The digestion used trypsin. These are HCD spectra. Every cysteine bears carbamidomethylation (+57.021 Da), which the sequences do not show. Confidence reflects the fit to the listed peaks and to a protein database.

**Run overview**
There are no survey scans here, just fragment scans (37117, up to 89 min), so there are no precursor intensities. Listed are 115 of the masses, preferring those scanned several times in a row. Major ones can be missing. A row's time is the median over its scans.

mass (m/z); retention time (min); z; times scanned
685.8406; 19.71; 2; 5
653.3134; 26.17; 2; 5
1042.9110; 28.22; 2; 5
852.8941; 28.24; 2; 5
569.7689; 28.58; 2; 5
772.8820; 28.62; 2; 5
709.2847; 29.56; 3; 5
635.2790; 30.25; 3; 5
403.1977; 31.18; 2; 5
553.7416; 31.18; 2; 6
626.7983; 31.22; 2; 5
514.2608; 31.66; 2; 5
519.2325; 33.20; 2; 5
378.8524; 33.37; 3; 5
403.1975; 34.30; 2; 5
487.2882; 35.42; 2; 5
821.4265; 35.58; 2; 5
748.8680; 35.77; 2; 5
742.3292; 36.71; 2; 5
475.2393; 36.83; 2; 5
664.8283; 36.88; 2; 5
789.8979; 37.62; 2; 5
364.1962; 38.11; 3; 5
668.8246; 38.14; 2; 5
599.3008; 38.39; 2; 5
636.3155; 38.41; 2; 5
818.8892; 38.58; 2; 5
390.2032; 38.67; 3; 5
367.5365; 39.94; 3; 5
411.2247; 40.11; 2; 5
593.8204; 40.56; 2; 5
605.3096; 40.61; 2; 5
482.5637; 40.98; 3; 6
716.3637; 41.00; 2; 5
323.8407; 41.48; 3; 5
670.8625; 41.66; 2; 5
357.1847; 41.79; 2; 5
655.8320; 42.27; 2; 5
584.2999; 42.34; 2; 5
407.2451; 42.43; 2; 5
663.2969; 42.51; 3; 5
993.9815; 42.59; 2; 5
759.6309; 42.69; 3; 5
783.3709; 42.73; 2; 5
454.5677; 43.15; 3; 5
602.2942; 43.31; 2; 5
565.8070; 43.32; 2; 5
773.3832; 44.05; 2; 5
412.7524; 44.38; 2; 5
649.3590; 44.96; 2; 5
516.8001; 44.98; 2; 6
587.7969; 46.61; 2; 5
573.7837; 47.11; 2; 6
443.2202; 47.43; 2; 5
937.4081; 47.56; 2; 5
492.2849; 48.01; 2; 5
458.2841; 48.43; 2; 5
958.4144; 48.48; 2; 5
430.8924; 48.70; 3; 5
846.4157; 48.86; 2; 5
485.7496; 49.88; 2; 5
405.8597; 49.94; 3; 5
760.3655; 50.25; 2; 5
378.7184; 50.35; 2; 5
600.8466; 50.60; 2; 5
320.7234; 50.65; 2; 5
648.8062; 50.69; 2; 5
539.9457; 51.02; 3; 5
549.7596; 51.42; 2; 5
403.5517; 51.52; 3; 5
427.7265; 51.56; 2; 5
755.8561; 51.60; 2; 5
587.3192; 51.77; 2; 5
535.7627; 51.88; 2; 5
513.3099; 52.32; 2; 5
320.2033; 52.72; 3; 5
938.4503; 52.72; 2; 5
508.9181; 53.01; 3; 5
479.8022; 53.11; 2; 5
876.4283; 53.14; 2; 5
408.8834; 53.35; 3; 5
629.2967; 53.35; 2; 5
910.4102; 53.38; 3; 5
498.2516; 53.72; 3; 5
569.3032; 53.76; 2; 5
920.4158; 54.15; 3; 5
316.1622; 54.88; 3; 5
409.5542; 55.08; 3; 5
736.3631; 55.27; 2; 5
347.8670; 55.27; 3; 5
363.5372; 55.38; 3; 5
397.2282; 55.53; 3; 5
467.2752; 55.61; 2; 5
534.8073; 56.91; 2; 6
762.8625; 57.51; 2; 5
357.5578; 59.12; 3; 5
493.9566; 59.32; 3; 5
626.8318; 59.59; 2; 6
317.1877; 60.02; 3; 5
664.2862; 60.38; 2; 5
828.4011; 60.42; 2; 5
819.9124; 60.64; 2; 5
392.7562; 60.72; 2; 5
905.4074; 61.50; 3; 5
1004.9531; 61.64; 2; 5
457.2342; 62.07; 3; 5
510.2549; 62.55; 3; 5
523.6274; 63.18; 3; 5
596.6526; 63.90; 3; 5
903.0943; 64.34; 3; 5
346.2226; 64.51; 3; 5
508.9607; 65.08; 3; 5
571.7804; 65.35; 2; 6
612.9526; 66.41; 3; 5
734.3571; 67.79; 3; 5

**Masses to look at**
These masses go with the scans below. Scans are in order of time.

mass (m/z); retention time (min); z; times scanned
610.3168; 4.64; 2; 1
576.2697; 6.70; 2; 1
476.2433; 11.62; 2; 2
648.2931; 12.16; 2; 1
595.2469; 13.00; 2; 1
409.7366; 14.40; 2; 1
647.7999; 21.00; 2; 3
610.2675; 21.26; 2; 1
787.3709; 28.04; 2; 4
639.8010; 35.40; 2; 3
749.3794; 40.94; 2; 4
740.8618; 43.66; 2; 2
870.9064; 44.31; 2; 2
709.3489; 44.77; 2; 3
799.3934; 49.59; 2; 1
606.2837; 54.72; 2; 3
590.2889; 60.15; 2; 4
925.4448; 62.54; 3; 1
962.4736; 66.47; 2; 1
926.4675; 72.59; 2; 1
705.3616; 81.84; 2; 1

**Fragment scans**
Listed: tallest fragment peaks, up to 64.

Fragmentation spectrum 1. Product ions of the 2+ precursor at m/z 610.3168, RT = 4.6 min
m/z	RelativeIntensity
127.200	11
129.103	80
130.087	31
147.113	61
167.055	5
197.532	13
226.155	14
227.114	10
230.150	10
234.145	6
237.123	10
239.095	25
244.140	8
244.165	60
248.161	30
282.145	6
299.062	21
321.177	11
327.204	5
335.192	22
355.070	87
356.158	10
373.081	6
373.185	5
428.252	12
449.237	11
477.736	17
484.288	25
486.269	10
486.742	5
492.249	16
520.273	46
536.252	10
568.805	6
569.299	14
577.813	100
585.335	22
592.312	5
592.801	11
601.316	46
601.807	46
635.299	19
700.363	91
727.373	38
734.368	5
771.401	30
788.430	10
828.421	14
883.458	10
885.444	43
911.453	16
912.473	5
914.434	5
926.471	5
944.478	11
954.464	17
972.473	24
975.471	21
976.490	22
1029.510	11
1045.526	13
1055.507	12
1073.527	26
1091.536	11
Ranked matches:
1. SRELVDANSTK | 99%
Identified fragments: 700.363 b6, 129.103 y1-18, 147.113 y1, 601.316 p-18^2+, 520.273 y5, 601.807 p-17^2+, 885.444 b8, 130.087 y1-17, 771.401 b7, 248.161 y2, 1073.527 b10, 972.473 b9, 335.192 y3, 976.490 y9, 585.335 b5, 635.299 y6, 477.736 b9-18^2+, 954.464 b9-18, 1045.526 a10, 1055.507 b10-18, 944.478 a9, 449.237 y4, 227.114 b2-17, 230.150 y2-18, 486.269 b4, 356.158 b3-17, 244.140 b2, 486.742 b9^2+, 734.368 y7, 373.185 b3

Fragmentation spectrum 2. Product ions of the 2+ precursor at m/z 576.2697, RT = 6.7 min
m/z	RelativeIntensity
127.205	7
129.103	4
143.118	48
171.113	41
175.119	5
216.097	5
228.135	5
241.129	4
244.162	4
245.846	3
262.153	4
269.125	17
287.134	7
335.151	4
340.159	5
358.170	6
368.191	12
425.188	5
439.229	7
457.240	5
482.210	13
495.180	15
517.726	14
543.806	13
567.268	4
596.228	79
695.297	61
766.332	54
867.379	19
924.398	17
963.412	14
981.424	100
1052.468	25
Ranked matches:
1. VAGGTAVTCCR | 99%
Identified fragments: 981.424 y9, 596.228 y4, 695.297 y5, 766.332 y6, 143.118 a2, 171.113 b2, 1052.468 y10, 867.379 y7, 924.398 y8, 495.180 y3, 517.726 y10-18^2+, 963.412 y9-18, 482.210 y9-18^2+, 368.191 b5-18, 439.229 b6-18, 287.134 int(AGGT), 425.188 y7-18^2+, 228.135 b3, 175.119 y1, 216.097 int(GGT), 457.240 b6, 335.151 y2, 567.268 p-18^2+

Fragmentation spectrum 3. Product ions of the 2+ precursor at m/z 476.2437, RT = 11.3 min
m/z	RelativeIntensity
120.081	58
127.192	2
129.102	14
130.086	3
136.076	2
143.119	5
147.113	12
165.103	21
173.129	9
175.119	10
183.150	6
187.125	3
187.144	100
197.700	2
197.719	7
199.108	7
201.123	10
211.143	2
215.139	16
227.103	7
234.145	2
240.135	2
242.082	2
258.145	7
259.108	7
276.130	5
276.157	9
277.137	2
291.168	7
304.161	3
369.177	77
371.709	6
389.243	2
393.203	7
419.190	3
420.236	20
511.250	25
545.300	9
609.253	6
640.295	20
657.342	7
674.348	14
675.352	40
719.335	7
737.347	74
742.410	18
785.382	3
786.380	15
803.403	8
Ranked matches:
1. TLPEGYGSK | 99%
Identified fragments: 187.144 a2, 369.177 y7^2+, 737.347 y7, 511.250 y5, 640.295 y6, 215.139 b2, 129.102 y1-18, 147.113 y1, 291.168 y3, 227.103 int(PE), 199.108 int(PE-28), 719.335 y7-18, 183.150 int(LP-28), 130.086 y1-17, 211.143 int(LP), 234.145 y2, 136.076 immonium Y

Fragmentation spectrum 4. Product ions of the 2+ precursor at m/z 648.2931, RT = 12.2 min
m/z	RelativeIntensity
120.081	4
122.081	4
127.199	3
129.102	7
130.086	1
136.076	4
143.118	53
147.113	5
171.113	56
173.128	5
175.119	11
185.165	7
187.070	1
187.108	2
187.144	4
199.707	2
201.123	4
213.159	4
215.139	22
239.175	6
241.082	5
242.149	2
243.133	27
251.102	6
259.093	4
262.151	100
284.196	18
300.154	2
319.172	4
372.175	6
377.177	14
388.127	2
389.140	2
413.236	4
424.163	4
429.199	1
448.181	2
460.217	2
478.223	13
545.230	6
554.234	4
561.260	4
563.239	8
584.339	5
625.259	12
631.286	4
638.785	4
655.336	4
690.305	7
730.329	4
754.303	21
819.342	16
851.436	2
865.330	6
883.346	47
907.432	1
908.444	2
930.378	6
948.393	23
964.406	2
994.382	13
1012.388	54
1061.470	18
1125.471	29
Ranked matches:
1. AVIEEEM(ox)TN(deam)SR | 99%
Identified fragments: 262.151 y2, 171.113 b2, 1012.388 y8, 143.118 a2, 883.346 y7, 1125.471 y9, 243.133 int(IE), 948.393 y8-64, 215.139 int(IE-28), 754.303 y6, 1061.470 y9-64, 284.196 b3, 819.342 y7-64, 377.177 y3, 478.223 y4, 994.382 y8-18, 625.259 y5, 175.119 y1, 563.239 y9^2+, 690.305 y6-64, 185.165 int(VI-28), 865.330 y7-18, 372.175 int(IEE), 241.082 int(EE-18), 213.159 int(VI), 554.234 y9-18^2+, 259.093 int(EE), 413.236 b4, 561.260 y5-64, 460.217 y4-18

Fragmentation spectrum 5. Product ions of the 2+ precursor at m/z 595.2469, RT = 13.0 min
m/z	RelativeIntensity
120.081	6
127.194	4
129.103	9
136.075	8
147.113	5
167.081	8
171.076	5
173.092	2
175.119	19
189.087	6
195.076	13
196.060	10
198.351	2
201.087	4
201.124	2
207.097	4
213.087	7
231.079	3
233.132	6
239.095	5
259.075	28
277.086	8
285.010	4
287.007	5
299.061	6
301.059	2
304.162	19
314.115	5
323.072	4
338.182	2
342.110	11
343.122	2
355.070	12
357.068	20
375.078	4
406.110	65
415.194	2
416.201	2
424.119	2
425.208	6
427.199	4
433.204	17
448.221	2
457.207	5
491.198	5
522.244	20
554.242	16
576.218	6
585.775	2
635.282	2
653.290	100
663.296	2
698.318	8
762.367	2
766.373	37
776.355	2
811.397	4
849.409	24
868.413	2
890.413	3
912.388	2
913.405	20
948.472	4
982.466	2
Ranked matches:
1. EM(ox)M(ox)LGYEER | 99%
Identified fragments: 653.290 y5, 406.110 b3-18, 766.373 y6, 259.075 b2-18, 849.409 y7-64, 913.405 y7, 304.162 y2, 175.119 y1, 433.204 y3, 136.075 immonium Y, 277.086 b2, 213.087 b2-64, 576.218 b5-18, 425.208 y7-64^2+, 457.207 y7^2+, 635.282 y5-18, 424.119 b3, 415.194 y3-18

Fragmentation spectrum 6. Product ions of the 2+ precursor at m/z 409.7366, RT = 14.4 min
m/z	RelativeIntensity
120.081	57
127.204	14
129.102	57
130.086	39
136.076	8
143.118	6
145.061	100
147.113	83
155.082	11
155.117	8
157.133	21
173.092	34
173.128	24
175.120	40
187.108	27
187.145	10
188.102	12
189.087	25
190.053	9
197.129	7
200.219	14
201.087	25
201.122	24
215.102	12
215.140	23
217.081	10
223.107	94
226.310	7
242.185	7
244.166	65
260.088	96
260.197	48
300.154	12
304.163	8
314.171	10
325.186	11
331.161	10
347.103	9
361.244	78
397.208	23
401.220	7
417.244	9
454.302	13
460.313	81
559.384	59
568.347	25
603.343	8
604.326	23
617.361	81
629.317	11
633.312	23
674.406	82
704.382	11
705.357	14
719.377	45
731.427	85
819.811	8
Ranked matches:
1. SGDVVTLK | 99%
Identified fragments: 145.061 b2, 260.088 b3, 731.427 y7, 147.113 y1, 674.406 y6, 460.313 y4, 361.244 y3, 559.384 y5, 129.102 y1-18, 260.197 y2, 130.086 y1-17, 187.108 int(DV-28), 173.128 int(VT-28), 201.122 int(VT), 215.140 int(TL), 215.102 int(DV), 187.145 int(TL-28), 314.171 int(DVV), 401.220 p-17^2+, 242.185 y2-18, 197.129 int(TL-18)

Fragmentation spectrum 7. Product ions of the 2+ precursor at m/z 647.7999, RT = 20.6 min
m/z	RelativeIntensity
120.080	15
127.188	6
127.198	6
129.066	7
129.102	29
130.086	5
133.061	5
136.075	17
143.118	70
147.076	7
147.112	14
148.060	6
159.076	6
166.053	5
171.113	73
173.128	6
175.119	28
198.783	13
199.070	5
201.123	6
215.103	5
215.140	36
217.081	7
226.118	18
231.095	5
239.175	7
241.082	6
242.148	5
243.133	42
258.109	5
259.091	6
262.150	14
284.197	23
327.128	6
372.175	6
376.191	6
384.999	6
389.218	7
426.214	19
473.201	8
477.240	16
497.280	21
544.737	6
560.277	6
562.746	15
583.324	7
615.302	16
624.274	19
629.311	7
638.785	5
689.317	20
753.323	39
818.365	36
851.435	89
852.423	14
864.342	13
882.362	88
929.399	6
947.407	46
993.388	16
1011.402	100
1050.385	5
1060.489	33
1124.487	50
Compared with scan 4, this peptide measures about 0.99 Da lighter. Shared peaks include scan 4's b2, b3, y1 and y2. Moved by the same mass: that scan's y3 to 376.191, y4 to 477.240, y5 to 624.274, y6 to 753.323, y7 to 882.362.
Ranked matches:
1. AVIEEEM(ox)TNSR | 99%
Identified fragments: 1011.402 y8, 882.362 y7, 171.113 b2, 143.118 a2, 1124.487 y9, 947.407 y8-64, 243.133 int(IE), 753.323 y6, 818.365 b7, 215.140 int(IE-28), 1060.489 y9-64, 175.119 y1, 284.197 b3, 689.317 y6-64, 624.274 y5, 993.388 y8-18, 477.240 y4, 562.746 y9^2+, 262.150 y2, 864.342 y7-18, 376.191 y3, 560.277 y5-64, 372.175 int(IEE), 259.091 int(EE), 241.082 int(EE-18), 231.095 int(EE-28)

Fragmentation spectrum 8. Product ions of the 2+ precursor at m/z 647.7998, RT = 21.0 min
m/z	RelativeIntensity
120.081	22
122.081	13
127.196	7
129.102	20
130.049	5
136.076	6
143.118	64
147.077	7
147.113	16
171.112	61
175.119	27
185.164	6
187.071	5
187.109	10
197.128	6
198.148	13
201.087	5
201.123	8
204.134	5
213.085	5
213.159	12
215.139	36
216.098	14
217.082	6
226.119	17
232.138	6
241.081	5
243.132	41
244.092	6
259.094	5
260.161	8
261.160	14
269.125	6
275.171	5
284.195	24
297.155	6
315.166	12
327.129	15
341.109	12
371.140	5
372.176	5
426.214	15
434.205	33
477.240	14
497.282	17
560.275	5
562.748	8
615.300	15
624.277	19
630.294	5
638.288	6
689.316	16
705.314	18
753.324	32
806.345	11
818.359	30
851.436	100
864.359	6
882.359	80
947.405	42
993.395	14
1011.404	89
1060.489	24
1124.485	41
The same precursor as scan 7 and at about the same time. The peaks in common include that scan's y1, y4, y5, y6, y7, y8, y9 and y9^2+.
Ranked matches:
1. AVIEEEM(ox)TNSR | 99%
Identified fragments: 1011.404 y8, 882.359 y7, 143.118 a2, 171.112 b2, 947.405 y8-64, 1124.485 y9, 243.132 int(IE), 215.139 int(IE-28), 753.324 y6, 818.359 b7, 175.119 y1, 1060.489 y9-64, 284.195 b3, 624.277 y5, 689.316 y6-64, 477.240 y4, 993.395 y8-18, 216.098 int(TN), 213.159 int(VI), 562.748 y9^2+, 864.359 y7-18, 185.164 int(VI-28), 372.176 int(IEE), 259.094 int(EE), 560.275 y5-64, 241.081 int(EE-18)

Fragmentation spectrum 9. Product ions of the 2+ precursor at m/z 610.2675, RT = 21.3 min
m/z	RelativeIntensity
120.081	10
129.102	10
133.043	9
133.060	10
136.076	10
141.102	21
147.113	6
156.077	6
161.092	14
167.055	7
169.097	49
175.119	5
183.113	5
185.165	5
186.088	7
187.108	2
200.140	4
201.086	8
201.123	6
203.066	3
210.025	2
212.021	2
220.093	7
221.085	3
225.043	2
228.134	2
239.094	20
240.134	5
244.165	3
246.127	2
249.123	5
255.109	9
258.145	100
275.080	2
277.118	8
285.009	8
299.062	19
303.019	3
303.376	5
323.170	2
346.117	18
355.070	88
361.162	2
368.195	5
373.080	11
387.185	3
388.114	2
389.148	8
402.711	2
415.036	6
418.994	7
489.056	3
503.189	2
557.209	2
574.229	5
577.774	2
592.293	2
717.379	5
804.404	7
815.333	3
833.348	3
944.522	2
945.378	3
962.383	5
Ranked matches:
1. ANCIDSTAEPAA | 99%
Identified fragments: 258.145 y3, 346.117 b3, 161.092 y2, 133.043 immonium C(cam), 389.148 int(CID), 186.088 b2, 574.229 b5, 240.134 y3-18, 962.383 b9, 815.333 b8-18, 387.185 y4, 833.348 b8, 503.189 int(NCID), 557.209 b5-17

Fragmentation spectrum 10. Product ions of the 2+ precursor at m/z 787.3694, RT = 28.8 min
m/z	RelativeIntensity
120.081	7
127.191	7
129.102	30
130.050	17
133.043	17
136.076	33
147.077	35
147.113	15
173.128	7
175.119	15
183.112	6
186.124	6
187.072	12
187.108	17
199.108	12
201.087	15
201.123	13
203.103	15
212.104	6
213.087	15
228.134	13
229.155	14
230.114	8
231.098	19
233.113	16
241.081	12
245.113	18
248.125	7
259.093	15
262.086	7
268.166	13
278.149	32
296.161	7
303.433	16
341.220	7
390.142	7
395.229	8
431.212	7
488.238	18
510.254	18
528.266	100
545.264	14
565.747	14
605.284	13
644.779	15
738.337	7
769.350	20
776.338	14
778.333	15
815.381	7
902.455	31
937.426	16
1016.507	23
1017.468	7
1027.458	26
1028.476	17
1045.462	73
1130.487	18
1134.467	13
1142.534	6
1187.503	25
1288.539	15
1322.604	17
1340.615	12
Ranked matches:
1. EEAEVNPSLGAGSDAK | 80%
2. anything else | 20%
Identified fragments: 902.455 y10, 129.102 y1-18, 1016.507 y11, 769.350 b7, 231.098 a2, 259.093 b2, 147.113 y1, 605.284 y7, 201.123 y2-17, 241.081 b2-18

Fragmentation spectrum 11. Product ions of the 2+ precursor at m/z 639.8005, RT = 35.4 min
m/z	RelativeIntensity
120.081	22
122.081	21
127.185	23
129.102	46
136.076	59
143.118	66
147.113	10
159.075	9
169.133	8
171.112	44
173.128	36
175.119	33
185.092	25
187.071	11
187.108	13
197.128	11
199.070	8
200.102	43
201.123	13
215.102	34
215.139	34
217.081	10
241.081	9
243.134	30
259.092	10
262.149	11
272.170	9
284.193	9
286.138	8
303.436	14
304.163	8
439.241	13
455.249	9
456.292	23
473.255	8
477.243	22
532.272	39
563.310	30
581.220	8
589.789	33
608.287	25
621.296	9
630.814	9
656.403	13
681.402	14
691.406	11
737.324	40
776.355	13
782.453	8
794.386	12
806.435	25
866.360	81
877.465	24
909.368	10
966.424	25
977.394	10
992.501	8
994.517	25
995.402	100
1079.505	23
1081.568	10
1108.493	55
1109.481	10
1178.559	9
Relative to scan 8, this peptide measures about 16.00 Da lighter. Shared peaks include that scan's b2, b3, y1 and y4. Moved by the same mass: scan 8's y5 to 608.287, y6 to 737.324, y7 to 866.360, y8 to 995.402, y9 to 1108.493.
Ranked matches:
1. AVIEEEMTNSR | 99%
Identified fragments: 995.402 y8, 866.360 y7, 143.118 a2, 1108.493 y9, 171.112 b2, 737.324 y6, 175.119 y1, 608.287 y5, 477.243 y4, 262.149 y2, 977.394 y8-18, 284.193 b3

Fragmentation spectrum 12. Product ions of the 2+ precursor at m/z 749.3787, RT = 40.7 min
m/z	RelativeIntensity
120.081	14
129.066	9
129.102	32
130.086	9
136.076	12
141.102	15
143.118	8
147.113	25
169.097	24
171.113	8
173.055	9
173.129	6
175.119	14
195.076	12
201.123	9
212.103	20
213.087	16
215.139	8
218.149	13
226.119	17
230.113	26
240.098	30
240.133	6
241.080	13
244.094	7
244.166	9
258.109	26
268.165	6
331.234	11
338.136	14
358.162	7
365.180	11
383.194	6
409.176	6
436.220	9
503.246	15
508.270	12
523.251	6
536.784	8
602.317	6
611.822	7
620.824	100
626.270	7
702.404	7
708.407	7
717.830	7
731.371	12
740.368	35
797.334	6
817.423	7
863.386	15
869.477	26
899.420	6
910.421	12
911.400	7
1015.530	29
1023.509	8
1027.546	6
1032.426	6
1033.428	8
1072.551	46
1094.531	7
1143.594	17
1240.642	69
Ranked matches:
1. QEPAGPTDEEILAK | 99%
Identified fragments: 620.824 y12^2+, 1240.642 y12, 1072.551 y10, 740.368 p-18^2+, 129.102 y1-18, 240.098 b2-18, 1015.530 y9, 258.109 b2, 230.113 a2, 147.113 y1, 169.097 int(PA), 1143.594 y11, 226.119 int(PAG), 141.102 int(PA-28), 338.136 b3-17, 241.080 b2-17, 218.149 y2, 508.270 y9^2+, 331.234 y3, 201.123 y2-17, 130.086 y1-17, 129.066 int(AG), 536.784 y10^2+, 817.423 y7, 702.404 y6, 611.822 y12-18^2+, 409.176 b4-17

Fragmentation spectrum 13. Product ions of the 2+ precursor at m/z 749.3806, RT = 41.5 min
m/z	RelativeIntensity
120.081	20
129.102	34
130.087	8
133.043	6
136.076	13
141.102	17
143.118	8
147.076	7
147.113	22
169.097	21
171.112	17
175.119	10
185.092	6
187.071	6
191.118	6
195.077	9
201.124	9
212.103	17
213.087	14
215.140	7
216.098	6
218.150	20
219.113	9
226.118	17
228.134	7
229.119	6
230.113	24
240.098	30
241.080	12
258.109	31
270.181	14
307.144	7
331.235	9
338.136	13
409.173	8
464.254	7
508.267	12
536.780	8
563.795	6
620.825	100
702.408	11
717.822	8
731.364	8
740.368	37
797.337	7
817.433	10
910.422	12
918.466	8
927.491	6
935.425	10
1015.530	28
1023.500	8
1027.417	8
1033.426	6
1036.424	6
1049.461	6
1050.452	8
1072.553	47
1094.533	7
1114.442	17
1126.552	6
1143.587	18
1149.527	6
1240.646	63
The same precursor as scan 12. Shared peaks include that scan's y7, y9, y9^2+, y10, y10^2+, y11, y12 and y12^2+.
Ranked matches:
1. QEPAGPTDEEILAK | 90%
Identified fragments: 620.825 y12^2+, 1240.646 y12, 1072.553 y10, 740.368 p-18^2+, 129.102 y1-18, 258.109 b2, 240.098 b2-18, 1015.530 y9, 230.113 a2, 147.113 y1, 169.097 int(PA), 218.150 y2, 1143.587 y11, 141.102 int(PA-28), 226.118 int(PAG), 338.136 b3-17, 508.267 y9^2+, 241.080 b2-17, 702.408 y6, 817.433 y7, 201.124 y2-17, 331.235 y3, 409.173 b4-17, 130.087 y1-17, 536.780 y10^2+, 1126.552 y11-17, 1036.424 b10-18

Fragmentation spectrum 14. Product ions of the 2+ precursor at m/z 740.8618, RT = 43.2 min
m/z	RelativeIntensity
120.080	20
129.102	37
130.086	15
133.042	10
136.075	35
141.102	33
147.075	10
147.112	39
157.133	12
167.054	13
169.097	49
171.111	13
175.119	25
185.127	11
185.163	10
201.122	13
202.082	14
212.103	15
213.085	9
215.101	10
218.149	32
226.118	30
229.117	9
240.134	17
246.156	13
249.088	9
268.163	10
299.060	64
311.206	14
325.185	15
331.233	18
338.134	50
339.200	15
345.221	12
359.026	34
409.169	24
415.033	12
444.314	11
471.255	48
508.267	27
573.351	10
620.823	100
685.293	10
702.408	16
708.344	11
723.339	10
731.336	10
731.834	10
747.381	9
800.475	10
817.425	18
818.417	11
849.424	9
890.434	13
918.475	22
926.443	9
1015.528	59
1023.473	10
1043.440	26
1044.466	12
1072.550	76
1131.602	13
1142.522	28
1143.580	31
Against scan 12, this peptide measures about 17.03 Da lighter. Shared peaks include scan 12's y2, y3, y7, y9, y9^2+, y10, y11 and y12^2+.
Ranked matches:
1. (pyro)-QEPAGPTDEEILAK | 99%
Identified fragments: 620.823 y12^2+, 1072.550 y10, 1015.528 y9, 338.134 b3, 169.097 int(PA), 147.112 y1, 129.102 y1-18, 141.102 int(PA-28), 218.149 y2, 1143.580 y11, 226.118 int(PAG), 508.267 y9^2+, 409.169 b4, 918.475 y8, 331.233 y3, 817.425 y7, 130.086 y1-17, 201.122 y2-17, 157.133 int(LA-28), 444.314 y4, 185.127 int(LA), 213.085 a2

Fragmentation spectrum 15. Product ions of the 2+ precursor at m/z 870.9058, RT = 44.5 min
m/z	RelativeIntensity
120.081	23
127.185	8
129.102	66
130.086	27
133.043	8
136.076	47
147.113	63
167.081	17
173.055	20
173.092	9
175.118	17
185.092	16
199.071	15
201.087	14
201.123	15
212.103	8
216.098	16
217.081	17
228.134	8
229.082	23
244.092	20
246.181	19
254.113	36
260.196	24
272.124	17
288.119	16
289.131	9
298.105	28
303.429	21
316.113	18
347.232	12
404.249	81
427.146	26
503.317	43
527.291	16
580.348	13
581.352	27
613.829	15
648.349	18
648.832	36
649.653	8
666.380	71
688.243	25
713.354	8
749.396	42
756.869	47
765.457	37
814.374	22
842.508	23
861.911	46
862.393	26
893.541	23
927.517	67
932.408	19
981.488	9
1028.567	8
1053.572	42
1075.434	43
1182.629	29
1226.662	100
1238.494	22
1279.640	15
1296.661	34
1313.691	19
Ranked matches:
1. (ac)-ADSENECKVYVGSLK | 99%
Identified fragments: 404.249 y4, 666.380 y6, 129.102 y1-18, 147.113 y1, 756.869 y13^2+, 136.076 immonium Y, 861.911 p-18^2+, 503.317 y5, 1075.434 b9, 1053.572 y9, 648.832 y11^2+, 1296.661 y11, 298.105 b3-18, 130.086 y1-17, 427.146 b4-18, 862.393 p-17^2+, 688.243 b6, 260.196 y2, 229.082 b2, 893.541 y8, 814.374 y14^2+, 1238.494 b10, 244.092 int(EN), 316.113 b3, 217.081 int(SE), 216.098 int(EN-28), 288.119 a3, 527.291 y9^2+, 199.071 int(SE-18), 201.123 int(SL), 1279.640 y11-17, 201.087 a2, 347.232 y3, 289.131 int(CK), 713.354 y12^2+, 133.043 immonium C(cam)

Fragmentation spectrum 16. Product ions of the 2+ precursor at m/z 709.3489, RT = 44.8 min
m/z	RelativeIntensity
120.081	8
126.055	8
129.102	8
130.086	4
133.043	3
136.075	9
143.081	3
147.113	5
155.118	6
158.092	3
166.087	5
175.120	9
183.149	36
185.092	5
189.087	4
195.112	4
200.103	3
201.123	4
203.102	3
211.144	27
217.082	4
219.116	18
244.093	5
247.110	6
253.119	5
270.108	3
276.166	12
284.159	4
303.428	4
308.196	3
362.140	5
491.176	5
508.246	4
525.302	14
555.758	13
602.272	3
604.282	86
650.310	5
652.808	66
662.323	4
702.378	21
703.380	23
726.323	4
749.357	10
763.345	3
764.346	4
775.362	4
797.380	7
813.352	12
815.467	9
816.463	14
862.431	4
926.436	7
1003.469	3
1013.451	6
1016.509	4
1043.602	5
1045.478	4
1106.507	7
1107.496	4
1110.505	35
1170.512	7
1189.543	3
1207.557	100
Ranked matches:
1. LPPPSEFGTSETR | 99%
Identified fragments: 1207.557 y11, 604.282 y11^2+, 652.808 y12^2+, 183.149 a2, 1110.505 y10, 211.144 b2, 555.758 y10^2+, 276.166 y2, 175.120 y1, 120.081 immonium F, 797.380 y7, 1013.451 y9, 650.310 y6, 185.092 int(PS), 217.082 int(SE), 195.112 int(PP), 189.087 int(TS), 308.196 b3, 158.092 y1-17, 1189.543 y11-18

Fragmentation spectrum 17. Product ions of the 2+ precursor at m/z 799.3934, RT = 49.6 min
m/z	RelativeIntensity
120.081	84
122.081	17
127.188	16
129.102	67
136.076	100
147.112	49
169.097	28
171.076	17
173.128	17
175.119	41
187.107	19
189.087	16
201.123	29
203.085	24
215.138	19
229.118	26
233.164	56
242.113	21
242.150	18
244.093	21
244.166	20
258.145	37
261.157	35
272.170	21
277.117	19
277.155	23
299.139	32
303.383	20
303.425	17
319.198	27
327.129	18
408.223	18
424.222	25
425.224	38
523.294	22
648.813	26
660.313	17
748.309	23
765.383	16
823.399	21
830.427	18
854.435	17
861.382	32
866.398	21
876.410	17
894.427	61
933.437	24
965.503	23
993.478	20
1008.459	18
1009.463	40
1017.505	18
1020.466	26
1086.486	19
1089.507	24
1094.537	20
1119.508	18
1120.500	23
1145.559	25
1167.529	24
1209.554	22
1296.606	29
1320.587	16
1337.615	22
Ranked matches:
1. FLQDTVEEM(ox)AVTAK | 99%
Identified fragments: 120.081 immonium F, 129.102 y1-18, 894.427 y8, 233.164 a2, 147.112 y1, 261.157 b2, 201.123 y2-17, 319.198 y3, 1145.559 y11-64, 1337.615 y12, 1209.554 y11, 993.478 y9, 1094.537 y10, 830.427 y8-64, 876.410 y8-18, 660.313 y12-18^2+, 765.383 y7, 1320.587 y12-17

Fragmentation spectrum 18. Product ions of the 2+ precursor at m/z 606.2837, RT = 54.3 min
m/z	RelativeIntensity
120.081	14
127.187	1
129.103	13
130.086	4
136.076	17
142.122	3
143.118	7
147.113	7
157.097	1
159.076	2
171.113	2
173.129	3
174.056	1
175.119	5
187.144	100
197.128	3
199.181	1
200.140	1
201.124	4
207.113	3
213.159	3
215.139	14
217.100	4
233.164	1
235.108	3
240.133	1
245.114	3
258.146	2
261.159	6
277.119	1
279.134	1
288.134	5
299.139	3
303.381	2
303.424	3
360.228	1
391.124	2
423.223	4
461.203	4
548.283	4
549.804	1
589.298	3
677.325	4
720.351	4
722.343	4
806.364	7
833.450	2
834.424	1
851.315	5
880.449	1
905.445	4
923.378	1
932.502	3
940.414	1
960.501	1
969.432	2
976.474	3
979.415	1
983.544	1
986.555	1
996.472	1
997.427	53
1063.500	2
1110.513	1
Ranked matches:
1. TIGW(diox)DPSFEK | 90%
Identified fragments: 187.144 a2, 997.427 y8, 120.081 immonium F, 215.139 b2, 129.103 y1-18, 143.118 int(IG-28), 147.113 y1, 423.223 y3, 722.343 y6, 461.203 int(PSFE), 130.086 y1-17, 589.298 y5-18, 207.113 int(SF-28), 235.108 int(SF), 197.128 b2-18, 258.146 y2-18, 171.113 int(IG), 391.124 int(GW(diox)D), 940.414 y7, 277.119 int(FE), 923.378 y7-17, 979.415 y8-18, 1110.513 y9

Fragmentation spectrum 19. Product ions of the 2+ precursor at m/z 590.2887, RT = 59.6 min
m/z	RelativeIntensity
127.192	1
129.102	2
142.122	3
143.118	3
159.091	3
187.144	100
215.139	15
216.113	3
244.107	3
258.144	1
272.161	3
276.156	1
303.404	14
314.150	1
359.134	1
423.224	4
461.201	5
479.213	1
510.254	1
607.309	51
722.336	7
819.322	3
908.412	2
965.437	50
Against scan 18, this peptide measures about 31.99 Da lighter. The peaks in common include that scan's b2, y3 and y6. Moved by the same mass: that scan's y7 to 908.412, y8 to 965.437.
Ranked matches:
1. TIGWDPSFEK | 99%
Identified fragments: 187.144 a2, 607.309 y5, 965.437 y8, 215.139 b2, 722.336 y6, 461.201 int(PSFE), 423.224 y3, 159.091 immonium W, 216.113 int(GW-28), 244.107 int(GW), 272.161 b3, 129.102 y1-18, 908.412 y7, 359.134 int(GWD), 510.254 y4, 258.144 y2-18, 276.156 y2

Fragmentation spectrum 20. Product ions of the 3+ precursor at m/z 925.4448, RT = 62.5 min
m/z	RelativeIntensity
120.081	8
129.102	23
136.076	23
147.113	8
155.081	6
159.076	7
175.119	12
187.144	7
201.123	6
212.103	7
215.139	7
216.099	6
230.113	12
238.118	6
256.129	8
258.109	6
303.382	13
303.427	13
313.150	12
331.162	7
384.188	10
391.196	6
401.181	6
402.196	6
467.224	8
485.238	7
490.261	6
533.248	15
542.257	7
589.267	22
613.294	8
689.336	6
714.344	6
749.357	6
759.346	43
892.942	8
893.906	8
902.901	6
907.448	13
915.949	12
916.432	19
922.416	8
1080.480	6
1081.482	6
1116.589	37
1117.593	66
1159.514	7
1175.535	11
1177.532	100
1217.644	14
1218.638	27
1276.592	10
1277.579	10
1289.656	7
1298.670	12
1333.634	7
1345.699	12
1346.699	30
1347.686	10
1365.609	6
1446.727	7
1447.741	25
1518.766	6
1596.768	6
Ranked matches:
1. TIKIETEDSSTQYVPGTYPEPCTR as its M+2 isotope | 85%
2. anything else | 15%
Identified fragments: 1177.532 y10, 759.346 y6, 136.076 immonium Y, 589.267 y10^2+, 533.248 y4, 175.119 y1, 1276.592 y11, 922.416 y7, 256.129 int(PGT), 1333.634 b12, 1159.514 y10-18, 215.139 b2, 187.144 a2, 1081.482 y9 M+1, 238.118 int(PGT-18), 1080.480 y9, 391.196 int(QYV)

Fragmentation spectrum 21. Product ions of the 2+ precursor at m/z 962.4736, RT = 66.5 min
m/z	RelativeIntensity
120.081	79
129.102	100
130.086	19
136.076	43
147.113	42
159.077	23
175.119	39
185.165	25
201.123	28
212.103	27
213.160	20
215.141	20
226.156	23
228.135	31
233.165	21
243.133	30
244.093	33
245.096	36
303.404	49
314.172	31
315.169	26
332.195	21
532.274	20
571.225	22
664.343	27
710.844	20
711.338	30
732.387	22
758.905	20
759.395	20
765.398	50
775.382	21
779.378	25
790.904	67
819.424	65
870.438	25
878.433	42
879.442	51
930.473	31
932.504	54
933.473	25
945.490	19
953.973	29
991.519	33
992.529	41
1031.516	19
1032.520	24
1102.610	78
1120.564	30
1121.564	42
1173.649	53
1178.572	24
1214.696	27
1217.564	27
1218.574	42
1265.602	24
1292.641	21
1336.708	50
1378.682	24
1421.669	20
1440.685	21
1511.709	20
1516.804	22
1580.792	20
Ranked matches:
1. GTANPM(ox)YAGLISSLAENAK | 99%
Identified fragments: 129.102 y1-18, 1102.610 y11, 790.904 y15^2+, 819.424 y8, 932.504 y9, 1173.649 y12, 1336.708 y13, 136.076 immonium Y, 147.113 y1, 314.172 int(LAE), 930.473 p-64^2+, 953.973 p-17^2+, 201.123 y2-17, 212.103 b3-18, 315.169 y3-17, 159.077 b2, 571.225 b6-17, 1516.804 y15-64, 732.387 y7, 332.195 y3, 1580.792 y15, 532.274 y5, 758.905 y15-64^2+, 130.086 y1-17

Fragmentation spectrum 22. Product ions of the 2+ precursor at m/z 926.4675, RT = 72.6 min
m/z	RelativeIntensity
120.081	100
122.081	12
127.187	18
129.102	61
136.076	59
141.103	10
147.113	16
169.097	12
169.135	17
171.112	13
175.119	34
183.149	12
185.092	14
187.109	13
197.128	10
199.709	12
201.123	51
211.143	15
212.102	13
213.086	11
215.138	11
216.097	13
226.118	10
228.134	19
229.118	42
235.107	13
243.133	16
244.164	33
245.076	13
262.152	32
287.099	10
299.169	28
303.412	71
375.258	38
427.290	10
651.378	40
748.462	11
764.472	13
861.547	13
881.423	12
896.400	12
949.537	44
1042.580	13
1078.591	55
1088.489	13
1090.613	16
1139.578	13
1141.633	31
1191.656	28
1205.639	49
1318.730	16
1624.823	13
Ranked matches:
1. VESTDELENAIYLISR | 99%
Identified fragments: 136.076 immonium Y, 1078.591 y9, 201.123 a2, 949.537 y8, 229.118 b2, 651.378 y5, 175.119 y1, 262.152 y2, 1191.656 y10, 299.169 int(NAI), 764.472 y6, 1088.489 b10

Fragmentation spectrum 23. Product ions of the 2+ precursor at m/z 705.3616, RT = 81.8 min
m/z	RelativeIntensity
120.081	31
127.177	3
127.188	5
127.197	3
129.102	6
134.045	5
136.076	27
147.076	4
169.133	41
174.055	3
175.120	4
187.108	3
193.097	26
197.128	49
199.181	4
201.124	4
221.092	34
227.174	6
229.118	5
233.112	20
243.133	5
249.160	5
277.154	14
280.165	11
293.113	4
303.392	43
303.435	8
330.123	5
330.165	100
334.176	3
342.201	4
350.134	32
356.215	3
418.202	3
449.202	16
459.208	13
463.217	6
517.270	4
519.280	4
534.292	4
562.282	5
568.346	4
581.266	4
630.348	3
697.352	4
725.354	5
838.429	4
Ranked matches:
1. GYEVLYLIEPVD | 99%
Identified fragments: 330.165 y3, 197.128 int(PV), 169.133 int(PV-28), 221.092 b2, 350.134 b3, 136.076 immonium Y, 193.097 a2, 233.112 y2, 449.202 b4, 277.154 int(LY), 459.208 y4, 227.174 int(LI), 229.118 int(EV), 249.160 int(LY-28), 243.133 int(IE), 725.354 b6, 562.282 b5, 134.045 y1, 199.181 int(LI-28), 201.124 int(EV-28), 293.113 int(YE), 534.292 a5, 697.352 a6, 342.201 int(EVL), 519.280 int(YLIE), 838.429 b7, 356.215 int(LIE)

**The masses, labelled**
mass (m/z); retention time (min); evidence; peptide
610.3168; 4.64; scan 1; SRELVDANSTK
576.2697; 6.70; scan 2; VAGGTAVTCCR
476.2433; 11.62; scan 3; TLPEGYGSK
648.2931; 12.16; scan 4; AVIEEEM(ox)TN(deam)SR
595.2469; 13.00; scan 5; EM(ox)M(ox)LGYEER
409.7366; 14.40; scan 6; SGDVVTLK
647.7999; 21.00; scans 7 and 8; AVIEEEM(ox)TNSR
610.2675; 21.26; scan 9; ANCIDSTAEPAA
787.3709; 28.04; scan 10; EEAEVNPSLGAGSDAK (uncertain)
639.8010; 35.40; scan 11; AVIEEEMTNSR
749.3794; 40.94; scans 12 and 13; QEPAGPTDEEILAK
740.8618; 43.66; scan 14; (pyro)-QEPAGPTDEEILAK
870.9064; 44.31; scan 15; (ac)-ADSENECKVYVGSLK
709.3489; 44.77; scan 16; LPPPSEFGTSETR
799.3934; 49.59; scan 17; FLQDTVEEM(ox)AVTAK
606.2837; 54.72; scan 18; TIGW(diox)DPSFEK
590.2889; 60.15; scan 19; TIGWDPSFEK
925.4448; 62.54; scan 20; TIKIETEDSSTQYVPGTYPEPCTR as its M+2 isotope
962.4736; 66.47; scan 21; GTANPM(ox)YAGLISSLAENAK
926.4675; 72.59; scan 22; VESTDELENAIYLISR
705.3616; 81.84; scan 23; GYEVLYLIEPVD